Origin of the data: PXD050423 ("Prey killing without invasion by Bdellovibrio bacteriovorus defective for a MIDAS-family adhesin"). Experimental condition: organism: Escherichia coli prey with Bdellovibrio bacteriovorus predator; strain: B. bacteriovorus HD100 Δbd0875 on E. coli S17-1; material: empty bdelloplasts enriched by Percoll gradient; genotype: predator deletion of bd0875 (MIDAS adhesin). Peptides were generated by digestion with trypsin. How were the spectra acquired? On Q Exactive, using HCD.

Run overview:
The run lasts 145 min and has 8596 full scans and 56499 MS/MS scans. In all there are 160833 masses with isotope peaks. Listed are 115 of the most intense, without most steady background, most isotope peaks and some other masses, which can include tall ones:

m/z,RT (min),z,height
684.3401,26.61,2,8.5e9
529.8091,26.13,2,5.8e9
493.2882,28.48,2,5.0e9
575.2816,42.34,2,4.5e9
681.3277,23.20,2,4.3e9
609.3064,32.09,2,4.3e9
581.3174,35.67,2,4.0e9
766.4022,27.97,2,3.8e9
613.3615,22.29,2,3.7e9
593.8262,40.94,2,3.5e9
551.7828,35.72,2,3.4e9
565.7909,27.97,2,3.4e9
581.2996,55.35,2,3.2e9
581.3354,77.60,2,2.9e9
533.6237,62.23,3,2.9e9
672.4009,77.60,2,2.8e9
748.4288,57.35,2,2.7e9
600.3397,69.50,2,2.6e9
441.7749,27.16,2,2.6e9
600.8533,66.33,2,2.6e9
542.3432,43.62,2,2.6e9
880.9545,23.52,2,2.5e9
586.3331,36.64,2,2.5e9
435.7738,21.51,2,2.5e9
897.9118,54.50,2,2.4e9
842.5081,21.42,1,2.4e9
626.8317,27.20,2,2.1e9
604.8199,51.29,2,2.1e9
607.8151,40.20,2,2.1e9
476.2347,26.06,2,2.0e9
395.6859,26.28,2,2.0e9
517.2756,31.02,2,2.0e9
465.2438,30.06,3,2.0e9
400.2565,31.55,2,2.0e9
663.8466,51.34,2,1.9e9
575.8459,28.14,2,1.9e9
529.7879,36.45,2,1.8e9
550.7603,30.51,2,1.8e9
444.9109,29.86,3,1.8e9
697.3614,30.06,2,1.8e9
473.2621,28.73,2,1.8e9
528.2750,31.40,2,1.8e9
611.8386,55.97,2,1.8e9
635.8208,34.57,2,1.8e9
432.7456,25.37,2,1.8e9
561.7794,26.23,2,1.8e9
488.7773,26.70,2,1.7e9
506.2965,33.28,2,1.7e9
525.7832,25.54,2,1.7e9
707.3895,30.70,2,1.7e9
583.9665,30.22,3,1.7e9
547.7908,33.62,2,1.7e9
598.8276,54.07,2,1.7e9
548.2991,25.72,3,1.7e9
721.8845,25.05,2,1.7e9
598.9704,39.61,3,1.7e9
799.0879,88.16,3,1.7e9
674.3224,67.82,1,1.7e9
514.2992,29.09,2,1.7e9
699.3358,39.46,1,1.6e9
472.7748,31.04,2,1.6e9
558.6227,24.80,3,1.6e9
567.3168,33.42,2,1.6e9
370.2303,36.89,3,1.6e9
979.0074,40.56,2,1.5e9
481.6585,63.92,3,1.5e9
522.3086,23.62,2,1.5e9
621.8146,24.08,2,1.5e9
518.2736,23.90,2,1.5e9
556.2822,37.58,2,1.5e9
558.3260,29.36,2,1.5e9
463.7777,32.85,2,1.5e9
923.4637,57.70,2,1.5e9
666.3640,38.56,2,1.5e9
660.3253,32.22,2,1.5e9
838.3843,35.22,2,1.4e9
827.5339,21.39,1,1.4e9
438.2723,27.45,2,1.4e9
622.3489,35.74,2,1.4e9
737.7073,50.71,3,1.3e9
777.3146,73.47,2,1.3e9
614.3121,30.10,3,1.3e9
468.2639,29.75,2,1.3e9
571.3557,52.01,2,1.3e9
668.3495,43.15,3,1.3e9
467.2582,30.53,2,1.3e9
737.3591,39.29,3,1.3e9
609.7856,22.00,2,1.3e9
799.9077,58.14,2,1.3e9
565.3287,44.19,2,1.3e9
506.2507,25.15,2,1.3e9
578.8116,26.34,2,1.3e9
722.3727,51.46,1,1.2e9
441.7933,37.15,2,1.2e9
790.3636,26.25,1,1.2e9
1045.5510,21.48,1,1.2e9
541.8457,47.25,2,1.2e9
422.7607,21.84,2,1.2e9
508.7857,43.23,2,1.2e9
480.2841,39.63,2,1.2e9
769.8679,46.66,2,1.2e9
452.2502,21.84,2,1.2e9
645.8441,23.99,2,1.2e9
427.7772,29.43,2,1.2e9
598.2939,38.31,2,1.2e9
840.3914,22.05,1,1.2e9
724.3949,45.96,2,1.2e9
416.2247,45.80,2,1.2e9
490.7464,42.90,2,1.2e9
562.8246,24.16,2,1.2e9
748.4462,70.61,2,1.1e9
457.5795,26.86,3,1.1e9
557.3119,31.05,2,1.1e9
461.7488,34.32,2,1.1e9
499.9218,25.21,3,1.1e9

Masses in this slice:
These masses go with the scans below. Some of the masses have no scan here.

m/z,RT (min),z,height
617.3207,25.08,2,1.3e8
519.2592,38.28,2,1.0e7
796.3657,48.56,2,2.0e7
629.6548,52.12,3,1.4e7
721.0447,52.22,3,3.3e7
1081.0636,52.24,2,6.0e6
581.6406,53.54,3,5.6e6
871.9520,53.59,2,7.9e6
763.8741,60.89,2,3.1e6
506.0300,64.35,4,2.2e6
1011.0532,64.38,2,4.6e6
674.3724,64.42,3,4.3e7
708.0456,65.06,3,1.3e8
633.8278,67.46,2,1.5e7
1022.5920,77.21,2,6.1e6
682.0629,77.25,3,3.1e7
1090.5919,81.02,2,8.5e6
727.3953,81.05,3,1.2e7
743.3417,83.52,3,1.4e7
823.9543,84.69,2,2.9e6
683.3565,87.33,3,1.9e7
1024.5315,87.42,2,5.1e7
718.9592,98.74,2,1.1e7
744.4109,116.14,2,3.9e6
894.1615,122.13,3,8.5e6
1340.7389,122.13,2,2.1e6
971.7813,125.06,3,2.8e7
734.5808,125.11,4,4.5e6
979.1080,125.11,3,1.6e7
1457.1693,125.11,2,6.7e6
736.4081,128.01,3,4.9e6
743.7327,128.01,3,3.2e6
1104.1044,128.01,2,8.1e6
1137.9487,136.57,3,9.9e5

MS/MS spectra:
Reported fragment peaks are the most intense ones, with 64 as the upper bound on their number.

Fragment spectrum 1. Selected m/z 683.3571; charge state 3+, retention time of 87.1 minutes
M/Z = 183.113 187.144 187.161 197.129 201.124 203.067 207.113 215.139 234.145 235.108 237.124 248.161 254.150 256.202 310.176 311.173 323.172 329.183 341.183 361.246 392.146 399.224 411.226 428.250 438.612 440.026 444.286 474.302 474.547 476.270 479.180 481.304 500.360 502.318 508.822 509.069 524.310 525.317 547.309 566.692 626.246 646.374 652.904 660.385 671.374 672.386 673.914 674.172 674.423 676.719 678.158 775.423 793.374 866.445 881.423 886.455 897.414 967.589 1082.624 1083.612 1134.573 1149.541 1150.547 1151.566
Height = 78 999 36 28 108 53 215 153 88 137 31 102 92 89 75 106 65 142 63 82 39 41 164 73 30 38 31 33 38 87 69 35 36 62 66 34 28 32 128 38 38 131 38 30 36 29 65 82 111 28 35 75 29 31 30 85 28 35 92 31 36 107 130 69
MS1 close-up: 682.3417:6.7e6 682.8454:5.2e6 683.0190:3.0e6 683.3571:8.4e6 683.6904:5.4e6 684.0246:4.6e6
Annotation: [(248.161, "y2"), (361.246, "y3"), (476.270, "y4"), (547.309, "y5"), (646.374, "y6"), (775.423, "y7"), (201.124, "b2"), (329.183, "b3"), (428.250, "b4"), (886.455, "y8-NH3"), (183.113, "b2-H2O"), (311.173, "b3-H2O"), (411.226, "b4-NH3"), (254.150, "int. VPG"), (341.183, "int. PGVS"), (399.224, "int. VADL")]
ID: LSQVPGVSFTEQEVADLTK [99%]

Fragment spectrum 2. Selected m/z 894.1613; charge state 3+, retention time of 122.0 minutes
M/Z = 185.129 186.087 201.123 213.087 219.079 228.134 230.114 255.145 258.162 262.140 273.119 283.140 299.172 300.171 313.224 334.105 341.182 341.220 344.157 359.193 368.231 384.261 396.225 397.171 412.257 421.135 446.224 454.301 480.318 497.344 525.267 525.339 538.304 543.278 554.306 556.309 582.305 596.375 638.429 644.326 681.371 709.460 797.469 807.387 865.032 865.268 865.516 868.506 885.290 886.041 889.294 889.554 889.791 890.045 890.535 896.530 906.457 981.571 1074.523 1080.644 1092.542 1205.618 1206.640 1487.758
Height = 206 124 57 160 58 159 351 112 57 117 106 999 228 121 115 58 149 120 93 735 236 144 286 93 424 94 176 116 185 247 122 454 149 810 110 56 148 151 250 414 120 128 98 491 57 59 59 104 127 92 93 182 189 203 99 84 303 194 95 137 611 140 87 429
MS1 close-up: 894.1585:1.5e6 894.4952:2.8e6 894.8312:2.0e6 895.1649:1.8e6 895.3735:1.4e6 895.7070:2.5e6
Annotation: [(262.140, "y2"), (359.193, "y3"), (446.224, "y4"), (543.278, "y5"), (644.326, "y6"), (807.387, "y7"), (906.457, "y8"), (1092.542, "y9"), (1205.618, "y10"), (1487.758, "y13"), (185.129, "b2"), (412.257, "b5"), (525.339, "b6"), (638.429, "b7"), (709.460, "b8"), (981.571, "b11"), (1080.644, "b12"), (341.182, "y3-H2O"), (525.267, "y5-H2O"), (1074.523, "y9-H2O"), (384.261, "a5"), (497.344, "a6"), (186.087, "int. GQ"), (213.087, "int. PD"), (228.134, "int. QV"), (273.119, "int. SGQ"), (283.140, "int. PGQ"), (299.172, "int. GQI"), (300.171, "int. IW"), (341.220, "int. QVL"), (344.157, "int. ASGQ"), (396.225, "int. LPGQ"), (397.171, "int. PSPD"), (582.305, "int. PGQIW"), (681.371, "int. PGQIWV")]
ID: AILGGLIASGQVLPGQIWVYTPSPDK [99%]

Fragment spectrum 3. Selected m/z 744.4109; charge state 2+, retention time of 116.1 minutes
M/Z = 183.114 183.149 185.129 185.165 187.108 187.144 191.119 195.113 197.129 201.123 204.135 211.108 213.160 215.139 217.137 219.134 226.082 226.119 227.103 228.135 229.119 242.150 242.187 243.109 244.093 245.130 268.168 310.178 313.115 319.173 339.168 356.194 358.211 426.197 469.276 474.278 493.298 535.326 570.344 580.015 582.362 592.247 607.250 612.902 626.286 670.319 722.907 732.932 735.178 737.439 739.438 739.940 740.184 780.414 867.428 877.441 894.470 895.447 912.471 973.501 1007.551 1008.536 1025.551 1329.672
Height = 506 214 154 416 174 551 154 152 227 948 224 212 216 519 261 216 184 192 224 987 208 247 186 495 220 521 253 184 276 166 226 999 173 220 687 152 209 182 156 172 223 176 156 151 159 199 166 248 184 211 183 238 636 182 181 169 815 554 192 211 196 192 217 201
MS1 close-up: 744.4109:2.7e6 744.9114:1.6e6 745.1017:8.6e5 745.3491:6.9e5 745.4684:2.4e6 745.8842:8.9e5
Annotation: [(219.134, "y2"), (228.135, "b2"), (356.194, "b3"), (469.276, "b4"), (582.362, "b5"), (912.471, "b8"), (201.123, "y2-H2O"), (211.108, "b2-NH3"), (339.168, "b3-NH3"), (894.470, "b8-H2O"), (895.447, "b8-NH3"), (1007.551, "b9-H2O"), (1008.536, "b9-NH3")]
ID: INQLLNESLMLVT [99%]

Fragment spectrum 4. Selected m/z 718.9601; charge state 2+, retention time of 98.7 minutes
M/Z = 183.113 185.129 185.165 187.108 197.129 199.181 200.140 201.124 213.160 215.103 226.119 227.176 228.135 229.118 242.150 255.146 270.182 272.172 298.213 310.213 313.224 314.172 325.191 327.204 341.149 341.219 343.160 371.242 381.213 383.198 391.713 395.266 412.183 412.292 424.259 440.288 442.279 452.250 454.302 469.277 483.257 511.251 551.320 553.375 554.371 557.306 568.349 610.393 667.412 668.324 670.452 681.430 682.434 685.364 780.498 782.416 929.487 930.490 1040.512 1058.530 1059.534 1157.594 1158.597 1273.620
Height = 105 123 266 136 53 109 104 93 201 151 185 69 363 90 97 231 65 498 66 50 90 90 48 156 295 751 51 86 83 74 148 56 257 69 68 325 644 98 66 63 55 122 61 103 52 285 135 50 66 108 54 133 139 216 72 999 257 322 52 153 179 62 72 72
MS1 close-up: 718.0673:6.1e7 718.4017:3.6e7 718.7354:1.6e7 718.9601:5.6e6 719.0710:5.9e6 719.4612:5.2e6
Annotation: no assignments
ID: unidentified

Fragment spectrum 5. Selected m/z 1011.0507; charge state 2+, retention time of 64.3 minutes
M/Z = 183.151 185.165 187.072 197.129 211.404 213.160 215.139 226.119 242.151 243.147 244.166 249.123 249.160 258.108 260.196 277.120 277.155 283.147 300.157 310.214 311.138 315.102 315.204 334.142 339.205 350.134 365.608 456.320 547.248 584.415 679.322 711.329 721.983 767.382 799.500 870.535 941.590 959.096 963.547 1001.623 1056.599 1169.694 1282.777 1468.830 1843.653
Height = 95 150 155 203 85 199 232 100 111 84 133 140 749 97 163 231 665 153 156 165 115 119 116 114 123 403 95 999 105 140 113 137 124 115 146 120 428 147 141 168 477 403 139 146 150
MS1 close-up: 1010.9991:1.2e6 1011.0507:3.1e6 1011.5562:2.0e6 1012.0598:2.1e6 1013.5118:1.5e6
Annotation: [(260.196, "y2"), (456.320, "y4"), (584.415, "y5"), (799.500, "y7"), (870.535, "y8"), (941.590, "y9"), (1056.599, "y10"), (1169.694, "y11"), (1282.777, "y12"), (1468.830, "y14"), (277.155, "b2"), (249.160, "a2"), (185.165, "int. VI-CO"), (187.072, "int. EG"), (197.129, "int. PV"), (213.160, "int. VI"), (243.147, "int. NK"), (249.123, "int. FE-CO"), (258.108, "int. DAA"), (277.120, "int. FE"), (283.147, "int. YF-CO"), (300.157, "int. GEL"), (310.214, "int. PVI"), (311.138, "int. YF"), (334.142, "int. FEG")]
ID: LYFEGELIDAATNKPVIK [99%]

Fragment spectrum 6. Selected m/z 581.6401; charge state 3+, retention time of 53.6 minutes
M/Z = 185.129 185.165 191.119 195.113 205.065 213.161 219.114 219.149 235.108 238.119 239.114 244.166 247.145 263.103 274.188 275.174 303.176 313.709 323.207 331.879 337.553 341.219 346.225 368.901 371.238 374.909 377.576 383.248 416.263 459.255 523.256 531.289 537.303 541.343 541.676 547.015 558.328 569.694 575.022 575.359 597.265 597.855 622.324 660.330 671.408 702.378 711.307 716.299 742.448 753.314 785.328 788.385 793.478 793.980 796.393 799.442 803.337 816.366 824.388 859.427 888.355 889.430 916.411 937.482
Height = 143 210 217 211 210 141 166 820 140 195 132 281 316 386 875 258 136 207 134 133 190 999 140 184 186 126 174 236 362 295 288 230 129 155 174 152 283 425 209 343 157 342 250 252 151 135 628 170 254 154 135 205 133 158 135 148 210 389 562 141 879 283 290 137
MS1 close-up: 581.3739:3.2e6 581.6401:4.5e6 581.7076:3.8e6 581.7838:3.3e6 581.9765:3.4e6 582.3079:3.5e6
Annotation: [(303.176, "y2"), (416.263, "y3"), (531.289, "y4"), (660.330, "y5"), (788.385, "y6"), (889.430, "y7"), (937.482, "b10-H2O")]
ID: DAPASISVITQEDLQR [90%]

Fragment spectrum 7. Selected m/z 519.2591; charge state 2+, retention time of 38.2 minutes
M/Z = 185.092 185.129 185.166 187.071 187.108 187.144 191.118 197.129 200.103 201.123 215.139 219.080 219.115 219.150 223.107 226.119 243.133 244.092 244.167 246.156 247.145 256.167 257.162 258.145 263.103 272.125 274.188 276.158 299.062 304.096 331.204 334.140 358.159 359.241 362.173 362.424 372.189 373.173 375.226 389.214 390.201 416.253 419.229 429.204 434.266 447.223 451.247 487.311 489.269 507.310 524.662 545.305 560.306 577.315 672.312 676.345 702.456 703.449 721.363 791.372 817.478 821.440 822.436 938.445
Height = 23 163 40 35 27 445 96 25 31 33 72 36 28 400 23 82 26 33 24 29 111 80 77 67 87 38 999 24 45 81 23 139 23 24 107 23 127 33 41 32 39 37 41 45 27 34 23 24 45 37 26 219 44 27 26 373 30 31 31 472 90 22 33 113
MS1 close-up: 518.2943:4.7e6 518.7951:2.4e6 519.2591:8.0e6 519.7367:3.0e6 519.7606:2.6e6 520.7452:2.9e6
Annotation: [(274.188, "y2"), (389.214, "y3"), (545.305, "y5"), (676.345, "y6"), (791.372, "y7"), (938.445, "y8"), (247.145, "b2"), (362.173, "b3"), (257.162, "y2-NH3"), (372.189, "y3-NH3"), (219.150, "a2"), (263.103, "int. FD"), (272.125, "int. GVD"), (304.096, "int. DMG")]
ID: VFDMGVDVR [99%]

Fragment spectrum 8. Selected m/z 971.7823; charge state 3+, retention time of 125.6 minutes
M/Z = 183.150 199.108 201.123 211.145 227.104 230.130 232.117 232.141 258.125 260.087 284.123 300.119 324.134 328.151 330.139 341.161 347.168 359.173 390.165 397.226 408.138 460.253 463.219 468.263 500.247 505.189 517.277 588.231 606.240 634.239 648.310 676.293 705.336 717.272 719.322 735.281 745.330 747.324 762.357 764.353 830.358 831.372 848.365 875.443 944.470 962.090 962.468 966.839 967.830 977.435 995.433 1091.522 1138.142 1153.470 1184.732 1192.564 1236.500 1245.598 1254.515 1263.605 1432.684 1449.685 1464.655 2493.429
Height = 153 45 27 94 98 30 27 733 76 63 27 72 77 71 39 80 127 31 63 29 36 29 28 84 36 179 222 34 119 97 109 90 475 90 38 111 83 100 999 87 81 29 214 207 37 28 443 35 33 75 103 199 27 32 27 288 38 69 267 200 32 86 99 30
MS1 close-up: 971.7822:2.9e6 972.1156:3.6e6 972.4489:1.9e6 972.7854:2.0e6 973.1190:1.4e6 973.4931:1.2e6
Annotation: [(232.141, "y2"), (347.168, "y3"), (460.253, "y4"), (517.277, "y5"), (648.310, "y6"), (705.336, "y7"), (762.357, "y8"), (875.443, "y9"), (962.468, "y10"), (1091.522, "y11"), (1192.564, "y12"), (1263.605, "y13"), (1449.685, "y14"), (199.108, "b2"), (328.151, "b3"), (606.240, "b5"), (735.281, "b6"), (848.365, "b7"), (995.433, "b8"), (1254.515, "b11"), (1464.655, "b13"), (330.139, "y3-NH3"), (500.247, "y5-NH3"), (745.330, "y8-NH3"), (944.470, "y10-H2O"), (1245.598, "y13-H2O"), (588.231, "b5-H2O"), (717.272, "b6-H2O"), (830.358, "b7-H2O"), (977.435, "b8-H2O"), (1236.500, "b11-H2O"), (183.150, "int. PI-CO"), (201.123, "int. SI"), (211.145, "int. PI"), (227.104, "int. PE"), (230.130, "int. WA-CO"), (258.125, "int. WA"), (260.087, "int. SGD"), (341.161, "int. WAT-H2O"), (359.173, "int. WAT"), (390.165, "int. PEY"), (397.226, "int. PIW"), (408.138, "int. EYD"), (468.263, "int. PIWA"), (634.239, "int. PEYDE"), (747.324, "int. PEYDEL")]
ID: TPEYDELFSGDPIWATESIGGMGLDGR [99%]

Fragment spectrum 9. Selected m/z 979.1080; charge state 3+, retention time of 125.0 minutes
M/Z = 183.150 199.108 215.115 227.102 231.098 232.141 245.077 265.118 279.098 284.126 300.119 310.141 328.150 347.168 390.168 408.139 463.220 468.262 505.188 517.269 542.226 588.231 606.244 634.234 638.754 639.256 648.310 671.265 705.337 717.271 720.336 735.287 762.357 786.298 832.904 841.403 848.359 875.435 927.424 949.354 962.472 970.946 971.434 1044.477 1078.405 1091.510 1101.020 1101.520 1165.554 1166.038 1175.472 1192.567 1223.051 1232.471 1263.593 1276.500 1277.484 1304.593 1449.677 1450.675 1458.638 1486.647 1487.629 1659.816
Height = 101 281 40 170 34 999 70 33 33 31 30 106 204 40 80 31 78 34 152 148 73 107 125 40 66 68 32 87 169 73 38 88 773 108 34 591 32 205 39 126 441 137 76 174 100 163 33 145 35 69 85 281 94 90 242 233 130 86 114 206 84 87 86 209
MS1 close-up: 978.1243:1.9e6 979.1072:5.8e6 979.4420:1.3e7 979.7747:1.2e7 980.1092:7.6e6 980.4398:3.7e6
Relative to scan 8, this peptide measures about 21.98 Da heavier. Recurring here: scan 8's y7, y8, y9, y10, y11, y12, y13 and y14. Moved by the same mass: scan 8's b11 to 1276.500, b13 to 1486.647.
Annotation: [(232.141, "y2"), (347.168, "y3"), (517.269, "y5"), (648.310, "y6"), (705.337, "y7"), (762.357, "y8"), (875.435, "y9"), (962.472, "y10"), (1091.510, "y11"), (1192.567, "y12"), (1263.593, "y13"), (1449.677, "y14"), (1659.816, "y16"), (927.424, "y18²⁺"), (970.946, "y19²⁺"), (1044.477, "y20²⁺"), (1101.020, "y21²⁺"), (1165.554, "y22²⁺"), (1223.051, "y23²⁺"), (1304.593, "y24²⁺"), (199.108, "b2"), (328.150, "b3"), (606.244, "b5"), (735.287, "b6"), (848.359, "b7"), (1276.500, "b11"), (1486.647, "b13"), (215.115, "y2-NH3"), (310.141, "b3-H2O"), (588.231, "b5-H2O"), (717.271, "b6-H2O"), (1458.638, "a13"), (227.102, "int. PE"), (231.098, "int. TE"), (245.077, "int. DE"), (279.098, "int. YD"), (390.168, "int. PEY"), (408.139, "int. EYD"), (468.262, "int. PIWA"), (634.234, "int. PEYDE")]
ID: TPEYDELFSGDPIWATESIGGMGLDGR, carrying a sodium ion in place of a proton (+21.982 Da) at an undetermined site [90%]

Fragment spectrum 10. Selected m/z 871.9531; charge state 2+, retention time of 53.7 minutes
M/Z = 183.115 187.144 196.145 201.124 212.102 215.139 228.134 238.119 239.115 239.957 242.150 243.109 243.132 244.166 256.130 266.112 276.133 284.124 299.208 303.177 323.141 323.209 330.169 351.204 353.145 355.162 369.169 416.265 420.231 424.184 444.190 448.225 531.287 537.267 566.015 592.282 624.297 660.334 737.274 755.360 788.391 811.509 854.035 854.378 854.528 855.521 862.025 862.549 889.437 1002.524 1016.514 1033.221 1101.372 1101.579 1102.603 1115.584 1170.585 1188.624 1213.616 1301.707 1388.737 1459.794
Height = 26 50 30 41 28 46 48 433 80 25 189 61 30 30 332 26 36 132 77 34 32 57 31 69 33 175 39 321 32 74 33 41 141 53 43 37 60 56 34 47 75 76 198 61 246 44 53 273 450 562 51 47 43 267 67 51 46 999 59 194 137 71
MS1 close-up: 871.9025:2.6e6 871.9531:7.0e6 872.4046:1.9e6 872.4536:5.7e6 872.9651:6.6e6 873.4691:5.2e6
The same neutral mass as scan 6, at another charge and at about the same time. Shared peaks include that scan's y2, y3, y4, y5, y6 and y7.
Annotation: [(303.177, "y2"), (416.265, "y3"), (531.287, "y4"), (660.334, "y5"), (788.391, "y6"), (889.437, "y7"), (1002.524, "y8"), (1188.624, "y10"), (1301.707, "y11"), (1388.737, "y12"), (284.124, "b3"), (355.162, "b4"), (266.112, "b3-H2O"), (424.184, "b5-H2O"), (537.267, "b6-H2O"), (624.297, "b7-H2O"), (256.130, "a3"), (183.115, "int. SI-H2O"), (187.144, "int. IT-CO"), (201.124, "int. SI"), (215.139, "int. IT"), (242.150, "int. LQ")]
ID: DAPASISVITQEDLQR [99%]

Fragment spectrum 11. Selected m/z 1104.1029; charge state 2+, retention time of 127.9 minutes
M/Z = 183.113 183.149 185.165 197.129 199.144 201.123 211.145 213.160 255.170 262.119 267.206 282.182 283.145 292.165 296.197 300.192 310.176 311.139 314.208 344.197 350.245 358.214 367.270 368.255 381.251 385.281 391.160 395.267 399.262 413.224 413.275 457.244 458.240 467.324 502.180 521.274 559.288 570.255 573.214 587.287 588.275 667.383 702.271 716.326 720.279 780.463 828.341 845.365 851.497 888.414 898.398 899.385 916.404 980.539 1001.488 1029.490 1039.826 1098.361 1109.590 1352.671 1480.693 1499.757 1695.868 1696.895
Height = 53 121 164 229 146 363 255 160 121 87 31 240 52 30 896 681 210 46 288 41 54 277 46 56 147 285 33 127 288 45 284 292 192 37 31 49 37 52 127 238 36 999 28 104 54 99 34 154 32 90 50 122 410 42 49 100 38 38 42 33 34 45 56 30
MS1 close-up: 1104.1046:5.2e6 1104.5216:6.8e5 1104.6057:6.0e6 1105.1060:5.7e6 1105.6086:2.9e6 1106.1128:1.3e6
Annotation: [(310.176, "y2"), (457.244, "y3"), (667.383, "y5"), (780.463, "y6"), (851.497, "y7"), (980.539, "y8"), (1109.590, "y9"), (1352.671, "y11"), (1499.757, "y12"), (1695.868, "y14"), (201.123, "b2"), (314.208, "b3"), (413.275, "b4"), (292.165, "y2-H2O"), (183.113, "b2-H2O"), (296.197, "b3-H2O"), (395.267, "b4-H2O"), (385.281, "a4"), (183.149, "int. IP-CO"), (185.165, "int. LV-CO"), (197.129, "int. VP"), (199.144, "int. VV"), (211.145, "int. IP"), (213.160, "int. LV"), (262.119, "int. FN"), (282.182, "int. AIP"), (283.145, "int. FY-CO"), (300.192, "int. SLV"), (311.139, "int. FY"), (344.197, "int. PVF"), (358.214, "int. PIF"), (391.160, "int. FNE"), (399.262, "int. SLVV"), (458.240, "int. PVFN"), (502.180, "int. NEEE"), (521.274, "int. PIFY"), (587.287, "int. PVFNE"), (716.326, "int. PVFNEE")]
ID: ISLVVPVFNEEEAIPIFYK [99%]

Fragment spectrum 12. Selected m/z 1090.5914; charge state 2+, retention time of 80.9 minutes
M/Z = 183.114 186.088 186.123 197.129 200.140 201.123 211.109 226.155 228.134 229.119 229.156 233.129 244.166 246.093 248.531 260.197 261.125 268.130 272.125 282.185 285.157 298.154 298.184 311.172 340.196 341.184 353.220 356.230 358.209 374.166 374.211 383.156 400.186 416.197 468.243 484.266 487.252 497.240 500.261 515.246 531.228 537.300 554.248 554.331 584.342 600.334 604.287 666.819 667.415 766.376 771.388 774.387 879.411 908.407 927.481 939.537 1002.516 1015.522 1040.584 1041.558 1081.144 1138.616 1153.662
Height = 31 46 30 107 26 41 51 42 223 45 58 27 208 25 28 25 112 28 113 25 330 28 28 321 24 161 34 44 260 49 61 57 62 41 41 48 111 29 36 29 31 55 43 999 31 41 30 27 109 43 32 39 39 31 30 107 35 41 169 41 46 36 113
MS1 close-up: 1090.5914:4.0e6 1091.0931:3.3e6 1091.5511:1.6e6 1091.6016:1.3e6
Annotation: [(244.166, "y2"), (358.209, "y3"), (554.331, "y5"), (667.415, "y6"), (939.537, "y9"), (1040.584, "y10"), (1153.662, "y11"), (228.134, "b2"), (285.157, "b3"), (226.155, "y2-H2O"), (340.196, "y3-H2O"), (341.184, "y3-NH3"), (537.300, "y5-NH3"), (211.109, "b2-NH3"), (268.130, "b3-NH3"), (766.376, "b8-NH3"), (200.140, "a2"), (186.088, "int. QG"), (197.129, "int. PV"), (201.123, "int. DL-CO"), (229.119, "int. DL"), (246.093, "int. NM"), (272.125, "int. GVD"), (311.172, "int. PVN"), (374.166, "int. TSGQ"), (400.186, "int. QGVD"), (416.197, "int. LGNM")]
ID: VQGVDLGNMIITSGQIPVNPK [90%]

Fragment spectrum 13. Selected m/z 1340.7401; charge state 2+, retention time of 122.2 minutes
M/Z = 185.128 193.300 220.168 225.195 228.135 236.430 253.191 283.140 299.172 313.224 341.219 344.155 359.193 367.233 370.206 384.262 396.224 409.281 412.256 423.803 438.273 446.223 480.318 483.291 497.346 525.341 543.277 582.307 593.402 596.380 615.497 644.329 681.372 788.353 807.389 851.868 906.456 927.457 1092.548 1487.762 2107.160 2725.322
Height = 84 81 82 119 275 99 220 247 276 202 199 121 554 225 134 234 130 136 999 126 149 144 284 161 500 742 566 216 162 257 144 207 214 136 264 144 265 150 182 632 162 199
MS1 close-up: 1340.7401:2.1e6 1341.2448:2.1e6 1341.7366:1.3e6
The same neutral mass as scan 2, in a different charge state and at about the same time. Recurring here: that scan's y3, y4, y5, y6, y7, y8, y9 and y13.
Annotation: [(359.193, "y3"), (446.223, "y4"), (543.277, "y5"), (644.329, "y6"), (807.389, "y7"), (906.456, "y8"), (1092.548, "y9"), (1487.762, "y13"), (185.128, "b2"), (412.256, "b5"), (525.341, "b6"), (384.262, "a5"), (497.346, "a6"), (228.135, "int. QV"), (283.140, "int. PGQ"), (299.172, "int. GQI"), (341.219, "int. QVL"), (344.155, "int. ASGQ"), (367.233, "int. VLPG"), (396.224, "int. LPGQ"), (438.273, "int. QVLP"), (582.307, "int. PGQIW"), (681.372, "int. PGQIWV")]
ID: AILGGLIASGQVLPGQIWVYTPSPDK [90%]

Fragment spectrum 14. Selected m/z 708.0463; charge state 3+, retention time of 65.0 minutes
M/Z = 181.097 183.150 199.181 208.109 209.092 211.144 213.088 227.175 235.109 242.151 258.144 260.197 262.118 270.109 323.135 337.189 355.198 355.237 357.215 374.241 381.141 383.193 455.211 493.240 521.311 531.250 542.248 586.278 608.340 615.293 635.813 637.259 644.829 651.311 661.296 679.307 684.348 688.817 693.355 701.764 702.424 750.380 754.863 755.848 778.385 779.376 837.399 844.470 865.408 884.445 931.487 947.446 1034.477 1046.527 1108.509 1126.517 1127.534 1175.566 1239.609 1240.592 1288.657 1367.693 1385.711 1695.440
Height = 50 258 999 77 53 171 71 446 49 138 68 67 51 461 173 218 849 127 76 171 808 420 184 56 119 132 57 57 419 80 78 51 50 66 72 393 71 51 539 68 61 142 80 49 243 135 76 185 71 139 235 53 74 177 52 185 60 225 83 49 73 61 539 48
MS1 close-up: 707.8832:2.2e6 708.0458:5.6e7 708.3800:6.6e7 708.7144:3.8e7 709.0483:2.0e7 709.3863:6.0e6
Annotation: no assignments
ID: unknown

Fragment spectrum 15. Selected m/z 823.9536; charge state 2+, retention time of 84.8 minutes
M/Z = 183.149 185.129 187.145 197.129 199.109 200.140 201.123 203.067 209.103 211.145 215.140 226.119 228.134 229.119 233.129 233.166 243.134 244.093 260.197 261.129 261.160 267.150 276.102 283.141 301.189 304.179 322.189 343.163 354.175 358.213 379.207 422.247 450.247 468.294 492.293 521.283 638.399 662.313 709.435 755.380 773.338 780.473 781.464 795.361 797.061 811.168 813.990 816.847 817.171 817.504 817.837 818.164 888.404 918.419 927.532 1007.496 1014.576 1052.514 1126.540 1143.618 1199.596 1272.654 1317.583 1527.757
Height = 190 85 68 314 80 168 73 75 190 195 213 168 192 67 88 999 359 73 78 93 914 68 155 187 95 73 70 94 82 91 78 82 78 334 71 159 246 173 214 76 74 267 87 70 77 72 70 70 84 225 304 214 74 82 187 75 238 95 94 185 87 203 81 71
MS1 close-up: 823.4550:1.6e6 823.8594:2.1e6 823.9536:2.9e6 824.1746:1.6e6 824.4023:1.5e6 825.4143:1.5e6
Annotation: [(260.197, "y2"), (468.294, "y4"), (638.399, "y6"), (709.435, "y7"), (780.473, "y8"), (927.532, "y9"), (1014.576, "y10"), (1143.618, "y11"), (1272.654, "y12"), (261.160, "b2"), (233.166, "a2"), (322.189, "int. LHA"), (379.207, "int. AGLH")]
ID: LFLEESFAAGLHALK at M+1 [99%]

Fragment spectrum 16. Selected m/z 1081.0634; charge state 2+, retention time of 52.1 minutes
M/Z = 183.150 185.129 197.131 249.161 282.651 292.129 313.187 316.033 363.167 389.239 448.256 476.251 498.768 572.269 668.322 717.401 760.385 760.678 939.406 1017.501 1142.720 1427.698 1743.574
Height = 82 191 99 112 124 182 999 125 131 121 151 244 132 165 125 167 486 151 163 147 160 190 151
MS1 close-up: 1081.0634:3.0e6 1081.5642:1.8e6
Annotation: [(389.239, "y3"), (760.385, "y6"), (185.129, "b2"), (313.187, "b3"), (476.251, "b4"), (717.401, "b6"), (1427.698, "y12-NH3"), (448.256, "a4"), (292.129, "int. QY"), (363.167, "int. AQY")]
ID: LAQYIQQVDDKVNQELEK [90%]

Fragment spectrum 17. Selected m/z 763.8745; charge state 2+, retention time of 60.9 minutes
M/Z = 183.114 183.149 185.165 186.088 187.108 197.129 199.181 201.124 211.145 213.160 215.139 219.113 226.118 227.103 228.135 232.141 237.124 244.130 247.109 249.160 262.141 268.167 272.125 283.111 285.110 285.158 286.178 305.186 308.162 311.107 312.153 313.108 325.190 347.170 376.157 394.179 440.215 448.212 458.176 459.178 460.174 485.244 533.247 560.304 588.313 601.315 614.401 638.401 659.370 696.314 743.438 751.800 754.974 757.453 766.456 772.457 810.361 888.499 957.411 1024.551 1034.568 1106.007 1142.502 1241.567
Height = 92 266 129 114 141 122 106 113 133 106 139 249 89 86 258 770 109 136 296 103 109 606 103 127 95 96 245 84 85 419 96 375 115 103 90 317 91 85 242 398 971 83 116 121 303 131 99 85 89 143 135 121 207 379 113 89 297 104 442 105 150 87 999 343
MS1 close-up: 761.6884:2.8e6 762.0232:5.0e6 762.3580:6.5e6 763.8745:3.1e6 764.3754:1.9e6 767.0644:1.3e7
Annotation: [(232.141, "y2"), (347.170, "y3"), (533.247, "y4"), (696.314, "y5"), (810.361, "y6"), (957.411, "y7"), (1142.502, "y9"), (1241.567, "y10"), (187.108, "b2"), (286.178, "b3"), (268.167, "b3-H2O"), (285.158, "int. VGQ")]
ID: VSVVGQFNYWDGR [99%]

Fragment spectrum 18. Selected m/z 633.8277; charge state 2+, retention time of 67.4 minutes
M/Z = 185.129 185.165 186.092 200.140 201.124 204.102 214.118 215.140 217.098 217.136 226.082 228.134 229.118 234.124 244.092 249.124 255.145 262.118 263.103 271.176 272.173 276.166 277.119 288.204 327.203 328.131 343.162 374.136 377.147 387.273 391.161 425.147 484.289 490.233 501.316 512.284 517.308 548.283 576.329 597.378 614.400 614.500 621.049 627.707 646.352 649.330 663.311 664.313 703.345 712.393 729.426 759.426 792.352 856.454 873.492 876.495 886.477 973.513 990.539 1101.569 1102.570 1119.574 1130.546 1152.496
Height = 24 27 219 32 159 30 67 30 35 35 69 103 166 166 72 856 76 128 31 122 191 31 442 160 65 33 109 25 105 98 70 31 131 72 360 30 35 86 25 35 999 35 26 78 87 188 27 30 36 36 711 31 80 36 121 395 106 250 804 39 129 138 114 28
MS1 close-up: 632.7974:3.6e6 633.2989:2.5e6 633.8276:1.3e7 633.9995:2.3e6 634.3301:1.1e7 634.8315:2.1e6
Annotation: [(288.204, "y2"), (387.273, "y3"), (501.316, "y4"), (614.400, "y5"), (729.426, "y6"), (876.495, "y7"), (990.539, "y8"), (1119.574, "y9"), (277.119, "b2"), (391.161, "b3"), (271.176, "y2-NH3"), (484.289, "y4-NH3"), (597.378, "y5-NH3"), (712.393, "y6-NH3"), (973.513, "y8-NH3"), (1101.569, "y9-H2O"), (374.136, "b3-NH3"), (249.124, "a2"), (200.140, "int. IN-CO"), (201.124, "int. DI-CO"), (214.118, "int. NV"), (226.082, "int. EN-H2O"), (228.134, "int. IN"), (229.118, "int. DI"), (234.124, "int. NF-CO"), (244.092, "int. EN"), (262.118, "int. NF"), (263.103, "int. FD"), (327.203, "int. INV"), (343.162, "int. DIN"), (377.147, "int. NFD"), (490.233, "int. NFDI")]
ID: FENFDINVLR [99%]

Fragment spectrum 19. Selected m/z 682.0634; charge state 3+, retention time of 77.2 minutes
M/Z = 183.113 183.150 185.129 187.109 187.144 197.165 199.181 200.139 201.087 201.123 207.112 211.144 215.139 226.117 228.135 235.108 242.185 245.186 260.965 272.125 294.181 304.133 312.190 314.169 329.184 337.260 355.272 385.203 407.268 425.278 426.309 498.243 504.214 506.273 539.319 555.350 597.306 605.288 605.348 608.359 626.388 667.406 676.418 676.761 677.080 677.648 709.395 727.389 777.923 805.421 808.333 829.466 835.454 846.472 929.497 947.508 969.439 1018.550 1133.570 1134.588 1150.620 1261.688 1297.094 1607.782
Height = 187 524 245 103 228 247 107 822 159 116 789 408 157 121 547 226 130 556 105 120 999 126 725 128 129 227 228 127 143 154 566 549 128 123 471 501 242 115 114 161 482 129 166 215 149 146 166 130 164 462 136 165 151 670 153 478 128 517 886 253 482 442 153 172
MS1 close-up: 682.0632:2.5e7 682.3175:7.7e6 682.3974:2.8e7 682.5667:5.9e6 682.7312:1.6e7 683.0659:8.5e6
Annotation: [(245.186, "y2"), (242.185, "b2"), (355.272, "b3"), (426.309, "b4"), (555.350, "b5"), (626.388, "b6"), (846.472, "b8"), (947.508, "b9"), (1018.550, "b10"), (1133.570, "b11"), (1261.688, "b12"), (337.260, "b3-H2O"), (929.497, "b9-H2O"), (777.923, "b15-H2O²⁺"), (272.125, "int. AEA"), (294.181, "int. PLT-H2O"), (312.190, "int. PLT"), (314.169, "int. LAE"), (329.184, "int. TIN"), (425.278, "int. PLTI"), (539.319, "int. PLTIN")]
ID: KLLAEAGYTADKPLTINLL [99%]

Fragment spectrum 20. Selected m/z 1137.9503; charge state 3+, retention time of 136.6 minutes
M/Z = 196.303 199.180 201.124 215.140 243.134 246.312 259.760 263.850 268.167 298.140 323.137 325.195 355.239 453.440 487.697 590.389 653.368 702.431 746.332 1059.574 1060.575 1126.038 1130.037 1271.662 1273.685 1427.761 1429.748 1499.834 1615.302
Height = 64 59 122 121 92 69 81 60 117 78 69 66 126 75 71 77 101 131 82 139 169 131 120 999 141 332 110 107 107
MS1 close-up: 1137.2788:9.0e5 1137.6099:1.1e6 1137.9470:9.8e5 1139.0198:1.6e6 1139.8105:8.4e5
Annotation: [(702.431, "y6"), (1059.574, "y9"), (1271.662, "y11"), (1427.761, "y13"), (355.239, "b3"), (653.368, "b7-H2O"), (199.180, "a2"), (201.124, "int. SL"), (215.140, "int. LT"), (243.134, "int. IE"), (268.167, "int. PGI"), (1060.575, "y9 13C")]
ID: LLQAGTSLLTPGIIEM[Oxidation]TGVAGVPDEEVFGPLLR at M+2 [60%]; or anything else [40%]

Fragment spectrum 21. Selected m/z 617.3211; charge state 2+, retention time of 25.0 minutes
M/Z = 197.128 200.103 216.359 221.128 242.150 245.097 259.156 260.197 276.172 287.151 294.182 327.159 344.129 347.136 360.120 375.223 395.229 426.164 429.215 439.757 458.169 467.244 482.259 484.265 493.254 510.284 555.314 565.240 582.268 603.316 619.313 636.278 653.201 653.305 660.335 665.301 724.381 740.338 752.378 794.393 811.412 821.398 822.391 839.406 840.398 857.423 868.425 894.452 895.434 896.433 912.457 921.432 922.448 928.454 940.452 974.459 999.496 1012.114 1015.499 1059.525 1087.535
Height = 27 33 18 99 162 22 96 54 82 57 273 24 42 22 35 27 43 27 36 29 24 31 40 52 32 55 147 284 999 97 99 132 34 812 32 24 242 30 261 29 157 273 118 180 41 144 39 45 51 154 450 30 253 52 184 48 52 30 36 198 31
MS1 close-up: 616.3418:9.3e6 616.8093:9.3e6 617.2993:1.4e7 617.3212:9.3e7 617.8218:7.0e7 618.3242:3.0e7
Annotation: [(294.182, "y2"), (395.229, "y3"), (482.259, "y4"), (467.244, "b3"), (582.268, "b4"), (653.305, "b5"), (327.159, "b5²⁺"), (752.378, "b6"), (839.406, "b7"), (940.452, "b8"), (1087.535, "b9"), (276.172, "y2-H2O"), (912.457, "y8-H2O"), (1059.525, "y9-H2O"), (287.151, "b2-NH3"), (565.240, "b4-NH3"), (636.278, "b5-NH3"), (821.398, "b7-H2O"), (922.448, "b8-H2O"), (724.381, "a6"), (811.412, "a7"), (426.164, "int. FYD")]
ID: RFYDAVSTFK [90%]

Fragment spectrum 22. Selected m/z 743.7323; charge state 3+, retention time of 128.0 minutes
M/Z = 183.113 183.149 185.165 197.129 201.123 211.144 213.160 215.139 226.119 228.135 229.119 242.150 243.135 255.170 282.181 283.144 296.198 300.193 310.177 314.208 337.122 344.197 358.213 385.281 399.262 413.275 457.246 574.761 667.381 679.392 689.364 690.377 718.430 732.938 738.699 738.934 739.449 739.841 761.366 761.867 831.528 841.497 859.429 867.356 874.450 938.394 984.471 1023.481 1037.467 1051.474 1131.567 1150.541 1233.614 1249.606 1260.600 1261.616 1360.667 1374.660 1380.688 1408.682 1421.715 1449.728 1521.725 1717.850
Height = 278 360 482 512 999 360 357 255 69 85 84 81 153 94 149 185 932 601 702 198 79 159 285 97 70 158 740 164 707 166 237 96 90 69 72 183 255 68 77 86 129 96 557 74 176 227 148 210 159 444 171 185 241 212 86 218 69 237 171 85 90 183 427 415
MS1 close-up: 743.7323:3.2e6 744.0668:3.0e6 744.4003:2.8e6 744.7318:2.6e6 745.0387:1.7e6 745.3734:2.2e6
Relative to scan 11, this peptide measures about 21.98 Da heavier. Shared peaks include that scan's b2, b3, b4, y2, y3 and y5. Moved by the same mass: that scan's y9 to 1131.567, y11 to 1374.660, y12 to 1521.725, y14 to 1717.850.
Annotation: [(310.177, "y2"), (457.246, "y3"), (667.381, "y5"), (1131.567, "y9"), (1260.600, "y10"), (1374.660, "y11"), (1521.725, "y12"), (761.366, "y12²⁺"), (1717.850, "y14"), (859.429, "y14²⁺"), (201.123, "b2"), (314.208, "b3"), (413.275, "b4"), (1449.728, "b13"), (183.113, "b2-H2O"), (296.198, "b3-H2O"), (1360.667, "b12-H2O"), (385.281, "a4"), (183.149, "int. IP-CO"), (185.165, "int. LV-CO"), (197.129, "int. VP"), (211.144, "int. IP"), (213.160, "int. LV"), (282.181, "int. AIP"), (300.193, "int. SLV"), (344.197, "int. PVF"), (358.213, "int. PIF"), (399.262, "int. SLVV"), (761.867, "y12²⁺ 13C")]
ID: ISLVVPVFNEEEAIPIFYK and a sodium ion in place of a proton (+21.982 Da), position not fixed by the fragments [90%]

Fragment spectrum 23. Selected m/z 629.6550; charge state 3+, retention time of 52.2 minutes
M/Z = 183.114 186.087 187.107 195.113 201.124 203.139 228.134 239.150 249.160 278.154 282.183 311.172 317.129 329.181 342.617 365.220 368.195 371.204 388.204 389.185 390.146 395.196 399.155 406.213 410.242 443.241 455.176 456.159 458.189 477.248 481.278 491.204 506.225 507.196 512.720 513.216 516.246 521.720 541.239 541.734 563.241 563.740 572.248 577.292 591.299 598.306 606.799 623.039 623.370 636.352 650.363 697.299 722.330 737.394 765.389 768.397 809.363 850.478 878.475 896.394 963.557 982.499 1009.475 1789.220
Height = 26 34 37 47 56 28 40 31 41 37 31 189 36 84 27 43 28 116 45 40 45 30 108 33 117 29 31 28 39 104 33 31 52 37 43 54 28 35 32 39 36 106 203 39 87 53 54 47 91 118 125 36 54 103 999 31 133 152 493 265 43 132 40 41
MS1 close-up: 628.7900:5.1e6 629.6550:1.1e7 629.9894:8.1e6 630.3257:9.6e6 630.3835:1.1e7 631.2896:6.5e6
Annotation: [(278.154, "y2"), (406.213, "y3"), (477.248, "y4"), (591.299, "y5"), (722.330, "y6"), (809.363, "y7"), (896.394, "y8"), (1009.475, "y9"), (371.204, "b3"), (636.352, "b6"), (765.389, "b7"), (878.475, "b8"), (388.204, "y3-H2O"), (389.185, "y3-NH3"), (187.107, "a2"), (737.394, "a7"), (850.478, "a8"), (183.114, "int. IS-H2O"), (186.087, "int. NA"), (195.113, "int. PP"), (201.124, "int. IS"), (317.129, "int. MNA"), (395.196, "int. PPAE")]
ID: DVRPPAELISSMNAQMK [99%]

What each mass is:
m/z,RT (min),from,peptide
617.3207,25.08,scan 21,RFYDAVSTFK
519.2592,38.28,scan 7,VFDMGVDVR
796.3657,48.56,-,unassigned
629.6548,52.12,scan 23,DVRPPAELISSMNAQMK
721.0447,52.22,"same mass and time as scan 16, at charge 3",LAQYIQQVDDKVNQELEK
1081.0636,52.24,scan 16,LAQYIQQVDDKVNQELEK
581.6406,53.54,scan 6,DAPASISVITQEDLQR
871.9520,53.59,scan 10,DAPASISVITQEDLQR
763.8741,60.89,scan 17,VSVVGQFNYWDGR
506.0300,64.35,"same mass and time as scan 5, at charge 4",LYFEGELIDAATNKPVIK
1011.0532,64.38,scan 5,LYFEGELIDAATNKPVIK
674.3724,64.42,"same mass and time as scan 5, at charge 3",LYFEGELIDAATNKPVIK
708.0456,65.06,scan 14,unassigned
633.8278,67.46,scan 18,FENFDINVLR
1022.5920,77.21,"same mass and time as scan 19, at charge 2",KLLAEAGYTADKPLTINLL
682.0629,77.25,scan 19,KLLAEAGYTADKPLTINLL
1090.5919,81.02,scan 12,VQGVDLGNMIITSGQIPVNPK
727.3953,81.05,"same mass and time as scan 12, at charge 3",VQGVDLGNMIITSGQIPVNPK
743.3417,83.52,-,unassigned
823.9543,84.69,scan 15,LFLEESFAAGLHALK at M+1
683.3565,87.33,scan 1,LSQVPGVSFTEQEVADLTK
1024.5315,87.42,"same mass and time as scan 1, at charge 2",LSQVPGVSFTEQEVADLTK
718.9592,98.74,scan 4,unassigned
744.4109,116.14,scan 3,INQLLNESLMLVT
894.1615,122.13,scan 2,AILGGLIASGQVLPGQIWVYTPSPDK
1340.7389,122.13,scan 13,AILGGLIASGQVLPGQIWVYTPSPDK
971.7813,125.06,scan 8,TPEYDELFSGDPIWATESIGGMGLDGR
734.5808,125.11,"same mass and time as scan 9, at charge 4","TPEYDELFSGDPIWATESIGGMGLDGR, carrying a sodium ion in place of a proton (+21.982 Da) at an undetermined site"
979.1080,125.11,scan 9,TPEYDELFSGDPIWATESIGGMGLDGR with a sodium ion in place of a proton (+21.982 Da); the site is not settled
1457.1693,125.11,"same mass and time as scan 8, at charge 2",TPEYDELFSGDPIWATESIGGMGLDGR
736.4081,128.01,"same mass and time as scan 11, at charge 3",ISLVVPVFNEEEAIPIFYK
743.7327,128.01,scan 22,"ISLVVPVFNEEEAIPIFYK, carrying a sodium ion in place of a proton (+21.982 Da) at an undetermined site"
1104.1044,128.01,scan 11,ISLVVPVFNEEEAIPIFYK
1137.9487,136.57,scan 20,LLQAGTSLLTPGIIEM[Oxidation]TGVAGVPDEEVFGPLLR at M+2 (uncertain)